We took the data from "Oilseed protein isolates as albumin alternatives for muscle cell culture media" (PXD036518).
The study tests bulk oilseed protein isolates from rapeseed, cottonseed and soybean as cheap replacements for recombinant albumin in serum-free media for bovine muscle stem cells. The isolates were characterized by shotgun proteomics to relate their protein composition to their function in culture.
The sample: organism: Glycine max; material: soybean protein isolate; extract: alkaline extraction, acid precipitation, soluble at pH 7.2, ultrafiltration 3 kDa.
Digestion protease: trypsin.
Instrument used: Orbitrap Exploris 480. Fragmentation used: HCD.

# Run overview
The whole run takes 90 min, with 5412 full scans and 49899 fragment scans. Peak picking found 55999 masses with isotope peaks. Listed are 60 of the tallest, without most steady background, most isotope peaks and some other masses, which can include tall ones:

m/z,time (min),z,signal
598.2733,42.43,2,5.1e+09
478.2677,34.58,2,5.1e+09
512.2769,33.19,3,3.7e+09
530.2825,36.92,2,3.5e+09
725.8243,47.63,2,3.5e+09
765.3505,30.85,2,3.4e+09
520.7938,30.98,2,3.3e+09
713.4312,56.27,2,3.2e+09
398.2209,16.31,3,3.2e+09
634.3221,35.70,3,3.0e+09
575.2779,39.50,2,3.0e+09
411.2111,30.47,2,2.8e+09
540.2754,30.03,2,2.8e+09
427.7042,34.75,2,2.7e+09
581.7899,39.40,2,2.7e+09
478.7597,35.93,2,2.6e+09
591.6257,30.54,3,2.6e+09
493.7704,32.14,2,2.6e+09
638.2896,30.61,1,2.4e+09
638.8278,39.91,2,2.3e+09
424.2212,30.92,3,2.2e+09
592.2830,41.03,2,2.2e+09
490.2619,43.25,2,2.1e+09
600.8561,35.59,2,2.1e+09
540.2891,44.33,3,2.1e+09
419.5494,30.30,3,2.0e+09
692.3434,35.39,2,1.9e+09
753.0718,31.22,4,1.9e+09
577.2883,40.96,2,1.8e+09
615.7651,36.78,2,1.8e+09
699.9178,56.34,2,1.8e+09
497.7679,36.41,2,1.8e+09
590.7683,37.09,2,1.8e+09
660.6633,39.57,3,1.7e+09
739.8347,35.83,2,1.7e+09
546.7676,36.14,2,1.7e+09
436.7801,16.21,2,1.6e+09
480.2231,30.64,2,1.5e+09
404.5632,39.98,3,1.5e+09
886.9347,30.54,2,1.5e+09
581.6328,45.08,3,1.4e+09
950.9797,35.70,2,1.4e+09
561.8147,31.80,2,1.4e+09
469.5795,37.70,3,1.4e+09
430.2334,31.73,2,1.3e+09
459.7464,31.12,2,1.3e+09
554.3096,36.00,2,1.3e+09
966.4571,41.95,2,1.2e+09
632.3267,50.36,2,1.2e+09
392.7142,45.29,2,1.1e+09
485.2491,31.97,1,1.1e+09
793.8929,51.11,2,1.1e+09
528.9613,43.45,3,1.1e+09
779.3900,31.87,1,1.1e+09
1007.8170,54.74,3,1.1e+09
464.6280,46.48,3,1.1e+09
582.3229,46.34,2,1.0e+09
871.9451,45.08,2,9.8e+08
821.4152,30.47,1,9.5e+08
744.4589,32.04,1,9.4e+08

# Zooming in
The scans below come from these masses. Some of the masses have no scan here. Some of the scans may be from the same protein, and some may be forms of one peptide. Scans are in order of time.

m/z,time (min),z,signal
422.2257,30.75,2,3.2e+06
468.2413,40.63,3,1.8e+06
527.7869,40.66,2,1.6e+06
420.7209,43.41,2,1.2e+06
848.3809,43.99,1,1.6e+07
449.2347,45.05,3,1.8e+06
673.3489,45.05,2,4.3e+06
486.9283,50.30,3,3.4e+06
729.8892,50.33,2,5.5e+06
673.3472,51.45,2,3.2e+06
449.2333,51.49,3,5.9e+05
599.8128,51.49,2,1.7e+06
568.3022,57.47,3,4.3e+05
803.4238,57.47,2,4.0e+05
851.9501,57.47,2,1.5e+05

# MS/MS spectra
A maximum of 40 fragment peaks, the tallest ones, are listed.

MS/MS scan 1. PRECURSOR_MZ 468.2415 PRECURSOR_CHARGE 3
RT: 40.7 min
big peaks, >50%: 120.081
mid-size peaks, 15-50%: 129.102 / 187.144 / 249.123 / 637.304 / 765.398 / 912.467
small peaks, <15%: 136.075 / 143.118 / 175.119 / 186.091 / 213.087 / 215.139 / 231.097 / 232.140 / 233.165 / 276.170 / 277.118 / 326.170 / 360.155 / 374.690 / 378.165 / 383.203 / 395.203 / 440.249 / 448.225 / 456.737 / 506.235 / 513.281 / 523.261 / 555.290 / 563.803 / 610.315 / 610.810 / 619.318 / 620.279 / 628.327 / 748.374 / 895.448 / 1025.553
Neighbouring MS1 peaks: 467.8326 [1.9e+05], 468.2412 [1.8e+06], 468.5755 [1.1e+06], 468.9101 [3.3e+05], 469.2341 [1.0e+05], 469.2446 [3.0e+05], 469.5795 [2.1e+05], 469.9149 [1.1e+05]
Best hit: FETLFKNQYGR, firm, 99%
Matched peaks:
ion	m/z
y1	175.119
y2	232.140
y3	395.203
y4	523.261
y5	637.304
y6	765.398
y6++	383.203
y7	912.467
y7++	456.737
y8	1025.553
y8++	513.281
y9++	563.803
y10++	628.327
b2	277.118
b3	378.165
y4-NH3	506.235
y5-NH3	620.279
y6-NH3	748.374
y6-NH3++	374.690
y7-NH3	895.448
y7-NH3++	448.225
y9-NH3++	555.290
y10-H2O++	619.318
b3-H2O	360.155
a2	249.123
internal TL-CO	187.144
internal ET-H2O	213.087
internal TL	215.139
internal ET	231.097
internal FK	276.170
F immonium	120.081
Y immonium	136.075

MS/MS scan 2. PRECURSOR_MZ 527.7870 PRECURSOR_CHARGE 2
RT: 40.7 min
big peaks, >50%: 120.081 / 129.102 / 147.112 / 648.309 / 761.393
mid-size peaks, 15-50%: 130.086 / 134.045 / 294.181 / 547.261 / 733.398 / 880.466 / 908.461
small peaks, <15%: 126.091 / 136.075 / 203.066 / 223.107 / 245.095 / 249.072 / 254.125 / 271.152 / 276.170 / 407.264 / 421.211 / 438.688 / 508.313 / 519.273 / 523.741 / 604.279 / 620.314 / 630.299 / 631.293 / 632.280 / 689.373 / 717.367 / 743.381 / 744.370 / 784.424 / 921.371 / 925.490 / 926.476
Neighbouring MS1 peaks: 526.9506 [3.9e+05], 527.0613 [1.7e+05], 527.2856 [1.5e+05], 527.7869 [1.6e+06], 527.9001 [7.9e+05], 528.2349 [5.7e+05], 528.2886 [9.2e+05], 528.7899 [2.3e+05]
Best hit: NRFETLFK, firm, 99%
Matched peaks:
ion	m/z
y1	147.112
y2	294.181
y3	407.264
y4	508.313
y6	784.424
b2	271.152
b4	547.261
b5	648.309
b6	761.393
b7	908.461
y1-H2O	129.102
y1-NH3	130.086
y2-H2O	276.170
b2-NH3	254.125
b5-H2O	630.299
b6-H2O	743.381
b6-NH3	744.370
a5	620.314
a6	733.398
a7	880.466
precursor-NH3++	519.273
F immonium	120.081

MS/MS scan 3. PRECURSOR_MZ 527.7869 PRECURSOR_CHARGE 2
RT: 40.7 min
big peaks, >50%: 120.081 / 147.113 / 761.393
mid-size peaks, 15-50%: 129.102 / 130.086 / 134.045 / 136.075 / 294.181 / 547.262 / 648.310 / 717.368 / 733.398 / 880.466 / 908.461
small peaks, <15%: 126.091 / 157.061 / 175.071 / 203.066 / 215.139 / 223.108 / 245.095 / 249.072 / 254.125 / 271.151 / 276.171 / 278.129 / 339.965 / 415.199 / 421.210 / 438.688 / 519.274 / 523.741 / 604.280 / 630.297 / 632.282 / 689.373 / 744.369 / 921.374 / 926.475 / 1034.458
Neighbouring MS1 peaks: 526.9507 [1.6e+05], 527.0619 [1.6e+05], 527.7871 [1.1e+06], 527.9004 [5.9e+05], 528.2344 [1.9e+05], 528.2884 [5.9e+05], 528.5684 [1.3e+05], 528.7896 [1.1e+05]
The same precursor as scan 2 and at about the same time. The peaks in common include scan 2's b2, b4, b5, b6, b7, y1 and y2.
Best hit: NRFETLFK, firm, 99%
Matched peaks:
ion	m/z
y1	147.113
y2	294.181
b2	271.151
b4	547.262
b5	648.310
b6	761.393
b7	908.461
y1-H2O	129.102
y1-NH3	130.086
y2-H2O	276.171
b2-NH3	254.125
b5-H2O	630.297
b6-NH3	744.369
a6	733.398
a7	880.466
precursor-NH3++	519.274
internal TL	215.139
F immonium	120.081

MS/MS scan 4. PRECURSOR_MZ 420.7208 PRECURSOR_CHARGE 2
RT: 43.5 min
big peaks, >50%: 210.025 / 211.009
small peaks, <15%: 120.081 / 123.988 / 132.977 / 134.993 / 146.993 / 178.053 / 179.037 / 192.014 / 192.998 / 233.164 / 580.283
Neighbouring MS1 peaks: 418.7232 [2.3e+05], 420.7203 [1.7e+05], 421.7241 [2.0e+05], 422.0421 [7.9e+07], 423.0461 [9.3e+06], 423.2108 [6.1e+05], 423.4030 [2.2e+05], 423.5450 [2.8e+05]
Best hit: FLFGSNR, tentative, 60%
Matched peaks:
ion	m/z
y5	580.283
a2	233.164
F immonium	120.081

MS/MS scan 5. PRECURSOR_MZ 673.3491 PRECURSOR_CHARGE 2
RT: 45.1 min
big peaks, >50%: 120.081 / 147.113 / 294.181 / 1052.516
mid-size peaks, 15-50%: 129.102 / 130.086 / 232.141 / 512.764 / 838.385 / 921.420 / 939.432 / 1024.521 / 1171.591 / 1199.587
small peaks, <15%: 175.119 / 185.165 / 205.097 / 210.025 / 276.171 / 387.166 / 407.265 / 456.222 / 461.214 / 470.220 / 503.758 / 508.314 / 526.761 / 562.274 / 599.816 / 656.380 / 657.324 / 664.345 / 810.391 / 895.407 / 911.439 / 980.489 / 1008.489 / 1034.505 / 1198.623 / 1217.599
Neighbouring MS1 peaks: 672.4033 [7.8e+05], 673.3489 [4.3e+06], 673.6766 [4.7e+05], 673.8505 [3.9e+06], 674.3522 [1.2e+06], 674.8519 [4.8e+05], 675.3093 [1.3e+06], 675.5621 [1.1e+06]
Against scan 2, this peptide measures about 291.12 Da heavier. Recurring here: scan 2's y1, y2, y3 and y4. Moved by the same mass: that scan's b2 to 562.274 (b5 here), b4 to 838.385 (b7 here), b5 to 939.432 (b8 here), b6 to 1052.516 (b9 here), b7 to 1199.587 (b10 here).
Best hit: FGSNRFETLFK, firm, 99%
Matched peaks:
ion	m/z
y1	147.113
y2	294.181
y3	407.265
y4	508.314
y10	1198.623
y10++	599.816
b2	205.097
b5	562.274
b7	838.385
b8	939.432
b8++	470.220
b9	1052.516
b9++	526.761
b10	1199.587
y1-H2O	129.102
y1-NH3	130.086
y2-H2O	276.171
b8-H2O	921.420
b8-H2O++	461.214
b9-H2O	1034.505
a7	810.391
a8	911.439
a9	1024.521
a10	1171.591
precursor-H2O++	664.345
F immonium	120.081

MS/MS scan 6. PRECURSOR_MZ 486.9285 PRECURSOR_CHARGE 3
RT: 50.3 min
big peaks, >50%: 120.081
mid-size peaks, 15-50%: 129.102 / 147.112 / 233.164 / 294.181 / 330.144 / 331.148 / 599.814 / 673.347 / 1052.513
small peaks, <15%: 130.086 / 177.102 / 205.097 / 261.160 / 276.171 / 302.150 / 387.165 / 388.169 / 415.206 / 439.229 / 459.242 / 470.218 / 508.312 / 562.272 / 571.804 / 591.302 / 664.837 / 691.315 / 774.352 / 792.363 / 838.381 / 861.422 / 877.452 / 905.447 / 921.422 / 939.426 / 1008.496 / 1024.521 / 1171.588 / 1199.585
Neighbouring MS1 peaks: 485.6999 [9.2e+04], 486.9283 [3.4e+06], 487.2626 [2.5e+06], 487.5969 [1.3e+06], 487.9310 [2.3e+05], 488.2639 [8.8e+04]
Compared with scan 5, this peptide measures about 113.08 Da heavier. Shared peaks include that scan's y1, y2, y4 and y10++. Shifted by that mass: that scan's b8 to 1052.513 (b9 here).
Best hit: LFGSNRFETLFK, firm, 99%
Matched peaks:
ion	m/z
y1	147.112
y2	294.181
y4	508.312
y10++	599.814
y11++	673.347
b2	261.160
b9	1052.513
y1-H2O	129.102
y1-NH3	130.086
y2-H2O	276.171
y10-NH3++	591.302
y11-NH3++	664.837
a2	233.164
a9	1024.521
internal FG-CO	177.102
internal FG	205.097
internal GSNR	415.206
F immonium	120.081

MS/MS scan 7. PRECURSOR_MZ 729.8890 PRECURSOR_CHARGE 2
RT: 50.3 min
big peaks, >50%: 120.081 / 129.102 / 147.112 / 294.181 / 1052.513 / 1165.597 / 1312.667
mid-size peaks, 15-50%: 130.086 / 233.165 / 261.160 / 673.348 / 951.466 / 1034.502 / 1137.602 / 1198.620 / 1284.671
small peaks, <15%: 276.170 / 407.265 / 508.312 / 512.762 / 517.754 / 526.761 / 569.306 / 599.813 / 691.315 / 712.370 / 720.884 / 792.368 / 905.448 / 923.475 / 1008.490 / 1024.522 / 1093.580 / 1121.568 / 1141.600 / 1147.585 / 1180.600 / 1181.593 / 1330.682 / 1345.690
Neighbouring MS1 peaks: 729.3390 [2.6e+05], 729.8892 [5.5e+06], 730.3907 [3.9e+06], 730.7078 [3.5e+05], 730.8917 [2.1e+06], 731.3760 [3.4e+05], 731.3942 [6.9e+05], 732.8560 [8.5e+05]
The same neutral mass as scan 6, at another charge and at about the same time. The peaks in common include scan 6's b2, b9, y1, y2, y4, y10++ and y11++.
Best hit: LFGSNRFETLFK, firm, 99%
Matched peaks:
ion	m/z
y1	147.112
y2	294.181
y3	407.265
y4	508.312
y9	1141.600
y10	1198.620
y10++	599.813
y11	1345.690
y11++	673.348
b2	261.160
b8	951.466
b9	1052.513
b9++	526.761
b10	1165.597
b11	1312.667
y1-H2O	129.102
y1-NH3	130.086
y2-H2O	276.170
y10-H2O	1180.600
y10-NH3	1181.593
b9-H2O	1034.502
b9-H2O++	517.754
b10-H2O	1147.585
a2	233.165
a8	923.475
a9	1024.522
a10	1137.602
a11	1284.671
precursor-H2O++	720.884
F immonium	120.081

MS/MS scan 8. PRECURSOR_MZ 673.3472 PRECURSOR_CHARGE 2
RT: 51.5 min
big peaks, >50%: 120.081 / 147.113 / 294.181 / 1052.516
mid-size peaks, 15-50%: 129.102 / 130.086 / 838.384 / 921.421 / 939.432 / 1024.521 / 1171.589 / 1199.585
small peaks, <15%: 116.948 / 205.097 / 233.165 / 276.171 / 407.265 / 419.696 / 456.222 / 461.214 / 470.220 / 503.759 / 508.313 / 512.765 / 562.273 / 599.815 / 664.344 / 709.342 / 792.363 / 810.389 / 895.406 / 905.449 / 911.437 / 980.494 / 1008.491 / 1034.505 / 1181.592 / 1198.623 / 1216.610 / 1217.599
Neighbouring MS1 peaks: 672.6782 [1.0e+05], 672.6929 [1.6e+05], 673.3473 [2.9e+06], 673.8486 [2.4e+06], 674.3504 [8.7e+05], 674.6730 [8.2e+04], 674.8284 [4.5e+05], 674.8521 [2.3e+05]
Same precursor as scan 5, but 6 min later. Shared peaks include scan 5's b9, b10, y1, y2, y3, y4, y10 and y10++.
Best hit: FGSNRFETLFK, firm, 99%
Matched peaks:
ion	m/z
y1	147.113
y2	294.181
y3	407.265
y4	508.313
y10	1198.623
y10++	599.815
b2	205.097
b5	562.273
b6	709.342
b7	838.384
b7++	419.696
b8	939.432
b8++	470.220
b9	1052.516
b10	1199.585
y1-H2O	129.102
y1-NH3	130.086
y2-H2O	276.171
b8-H2O	921.421
b8-H2O++	461.214
b9-H2O	1034.505
a7	810.389
a8	911.437
a9	1024.521
a10	1171.589
precursor-H2O++	664.344
F immonium	120.081

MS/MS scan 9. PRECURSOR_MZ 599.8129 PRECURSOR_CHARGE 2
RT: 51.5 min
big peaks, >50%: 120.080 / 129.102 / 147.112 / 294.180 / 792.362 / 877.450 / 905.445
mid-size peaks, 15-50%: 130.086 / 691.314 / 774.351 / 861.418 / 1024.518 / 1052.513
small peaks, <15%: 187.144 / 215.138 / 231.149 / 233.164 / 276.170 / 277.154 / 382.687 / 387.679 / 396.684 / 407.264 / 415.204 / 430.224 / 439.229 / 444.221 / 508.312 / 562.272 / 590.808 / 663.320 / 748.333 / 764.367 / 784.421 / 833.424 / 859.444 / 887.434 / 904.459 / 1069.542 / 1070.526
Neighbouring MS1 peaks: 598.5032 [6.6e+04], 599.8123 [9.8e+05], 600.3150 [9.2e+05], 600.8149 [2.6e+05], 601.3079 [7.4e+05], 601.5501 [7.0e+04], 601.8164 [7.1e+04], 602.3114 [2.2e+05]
Against scan 2, this peptide measures about 144.05 Da heavier. Shared peaks include scan 2's y1, y2, y3, y4 and y6. Moved by the same mass: scan 2's b2 to 415.204 (b4 here), b4 to 691.314 (b6 here), b5 to 792.362 (b7 here), b6 to 905.445 (b8 here), b7 to 1052.513 (b9 here).
Best hit: GSNRFETLFK, firm, 99%
Matched peaks:
ion	m/z
y1	147.112
y2	294.180
y3	407.264
y4	508.312
y6	784.421
b4	415.204
b5	562.272
b6	691.314
b7	792.362
b7++	396.684
b8	905.445
b9	1052.513
y1-H2O	129.102
y1-NH3	130.086
y2-H2O	276.170
y2-NH3	277.154
b7-H2O	774.351
b7-H2O++	387.679
b8-H2O	887.434
b8-H2O++	444.221
a6	663.320
a7	764.367
a8	877.450
a9	1024.518
precursor-H2O++	590.808
internal TL-CO	187.144
internal TL	215.138
F immonium	120.080

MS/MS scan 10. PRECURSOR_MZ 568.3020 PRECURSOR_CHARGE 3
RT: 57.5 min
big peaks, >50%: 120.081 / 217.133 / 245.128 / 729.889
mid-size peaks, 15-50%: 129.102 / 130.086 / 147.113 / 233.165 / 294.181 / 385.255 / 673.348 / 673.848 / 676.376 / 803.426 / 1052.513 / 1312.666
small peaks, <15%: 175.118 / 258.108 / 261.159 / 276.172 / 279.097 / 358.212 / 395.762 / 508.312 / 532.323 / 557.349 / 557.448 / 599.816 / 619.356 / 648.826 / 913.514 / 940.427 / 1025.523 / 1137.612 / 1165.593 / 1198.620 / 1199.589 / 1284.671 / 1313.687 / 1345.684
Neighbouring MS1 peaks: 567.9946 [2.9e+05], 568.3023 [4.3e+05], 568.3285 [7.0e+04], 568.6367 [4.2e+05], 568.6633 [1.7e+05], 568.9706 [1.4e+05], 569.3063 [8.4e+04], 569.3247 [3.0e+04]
Relative to scan 6, this peptide measures about 244.12 Da heavier. Recurring here: that scan's y1, y2, y4, y10++ and y11++.
Best hit: PFLFGSNRFETLFK, firm, 99%
Matched peaks:
ion	m/z
y1	147.113
y2	294.181
y4	508.312
y10	1198.620
y10++	599.816
y11	1345.684
y11++	673.348
y12++	729.889
y13++	803.426
b2	245.128
b3	358.212
b11++	648.826
y1-H2O	129.102
y1-NH3	130.086
y2-H2O	276.172
a2	217.133
internal FL-CO	233.165
internal FL	261.159
F immonium	120.081
y11++ 13C	673.848

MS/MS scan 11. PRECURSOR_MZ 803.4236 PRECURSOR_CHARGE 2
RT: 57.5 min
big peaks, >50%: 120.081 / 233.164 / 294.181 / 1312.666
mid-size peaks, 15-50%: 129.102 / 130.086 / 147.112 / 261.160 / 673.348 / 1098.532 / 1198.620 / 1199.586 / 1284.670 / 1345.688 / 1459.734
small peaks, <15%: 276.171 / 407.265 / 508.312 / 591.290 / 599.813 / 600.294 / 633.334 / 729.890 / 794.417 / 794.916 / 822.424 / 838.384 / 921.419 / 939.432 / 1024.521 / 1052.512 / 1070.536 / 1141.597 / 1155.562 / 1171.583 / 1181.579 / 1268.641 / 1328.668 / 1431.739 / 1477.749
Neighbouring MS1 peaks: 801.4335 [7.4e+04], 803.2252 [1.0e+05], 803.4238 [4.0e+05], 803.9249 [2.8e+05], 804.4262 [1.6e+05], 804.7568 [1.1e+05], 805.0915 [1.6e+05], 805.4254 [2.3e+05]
Against scan 10, this peptide measures about 97.05 Da lighter. The two peak together, so the shorter may have broken off the longer in the ion source. Recurring here: that scan's y1, y2, y4, y10, y10++, y11, y11++ and y12++. Shifted by that mass, divided by the ion's charge: scan 10's b3 to 261.160 (b2 here), b11++ to 600.294 (b10++ here).
Best hit: FLFGSNRFETLFK, firm, 99%
Matched peaks:
ion	m/z
y1	147.112
y2	294.181
y3	407.265
y4	508.312
y9	1141.597
y10	1198.620
y10++	599.813
y11	1345.688
y11++	673.348
y12++	729.890
b2	261.160
b7	822.424
b9	1098.532
b10	1199.586
b10++	600.294
b11	1312.666
b12	1459.734
y1-H2O	129.102
y1-NH3	130.086
y2-H2O	276.171
y11-NH3	1328.668
b10-H2O	1181.579
b10-H2O++	591.290
a2	233.164
a9	1070.536
a10	1171.583
a11	1284.670
a12	1431.739
precursor-H2O++	794.417
precursor-NH3++	794.916
F immonium	120.081

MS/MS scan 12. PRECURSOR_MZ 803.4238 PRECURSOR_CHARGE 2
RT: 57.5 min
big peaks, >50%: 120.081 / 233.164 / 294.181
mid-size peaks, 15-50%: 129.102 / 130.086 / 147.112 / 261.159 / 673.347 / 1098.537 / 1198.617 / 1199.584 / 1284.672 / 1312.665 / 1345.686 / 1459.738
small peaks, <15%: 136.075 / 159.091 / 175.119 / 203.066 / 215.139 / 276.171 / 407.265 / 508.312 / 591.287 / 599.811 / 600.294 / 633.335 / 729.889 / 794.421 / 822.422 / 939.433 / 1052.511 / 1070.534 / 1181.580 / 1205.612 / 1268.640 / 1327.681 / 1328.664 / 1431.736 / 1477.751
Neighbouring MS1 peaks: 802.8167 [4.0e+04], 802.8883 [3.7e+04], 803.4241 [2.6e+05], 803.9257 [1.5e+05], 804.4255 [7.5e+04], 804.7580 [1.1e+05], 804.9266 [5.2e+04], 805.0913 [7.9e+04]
The same precursor as scan 11 and at about the same time. The peaks in common include scan 11's y2, y3, y4, y10, y10++, y11, y11++ and y12++.
Best hit: FLFGSNRFETLFK, firm, 99%
Matched peaks:
ion	m/z
y1	147.112
y2	294.181
y3	407.265
y4	508.312
y10	1198.617
y10++	599.811
y11	1345.686
y11++	673.347
y12++	729.889
b2	261.159
b7	822.422
b9	1098.537
b10	1199.584
b10++	600.294
b11	1312.665
b12	1459.738
y1-H2O	129.102
y1-NH3	130.086
y2-H2O	276.171
y11-H2O	1327.681
y11-NH3	1328.664
b10-H2O	1181.580
b10-H2O++	591.287
a2	233.164
a9	1070.534
a11	1284.672
a12	1431.736
precursor-H2O++	794.421
internal TL	215.139
F immonium	120.081

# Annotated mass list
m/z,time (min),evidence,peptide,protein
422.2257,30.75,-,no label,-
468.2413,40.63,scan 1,FETLFKNQYGR,CG-3
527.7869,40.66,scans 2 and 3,NRFETLFK,CG-3
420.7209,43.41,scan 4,FLFGSNR (uncertain),"CG-3, if the peptide is right"
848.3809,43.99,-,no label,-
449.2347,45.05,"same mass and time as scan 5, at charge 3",FGSNRFETLFK,CG-3
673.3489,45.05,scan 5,FGSNRFETLFK,CG-3
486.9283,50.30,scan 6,LFGSNRFETLFK,CG-3
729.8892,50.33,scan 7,LFGSNRFETLFK,CG-3
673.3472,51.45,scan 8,FGSNRFETLFK,CG-3
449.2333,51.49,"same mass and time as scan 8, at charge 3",FGSNRFETLFK,CG-3
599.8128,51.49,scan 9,GSNRFETLFK,CG-3
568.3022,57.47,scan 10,PFLFGSNRFETLFK,CG-3
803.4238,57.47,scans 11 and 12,FLFGSNRFETLFK,CG-3
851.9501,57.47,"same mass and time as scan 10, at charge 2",PFLFGSNRFETLFK,CG-3

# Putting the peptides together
- Scans 1, 2, 3, 5, 6, 7, 8, 9, 10, 11 and 12: 7 peptides of Beta-conglycinin alpha subunit 1 (CG-3, P0DO16). These scans cover residues 195-213 of its 605 residues. Scan 4 may belong here too.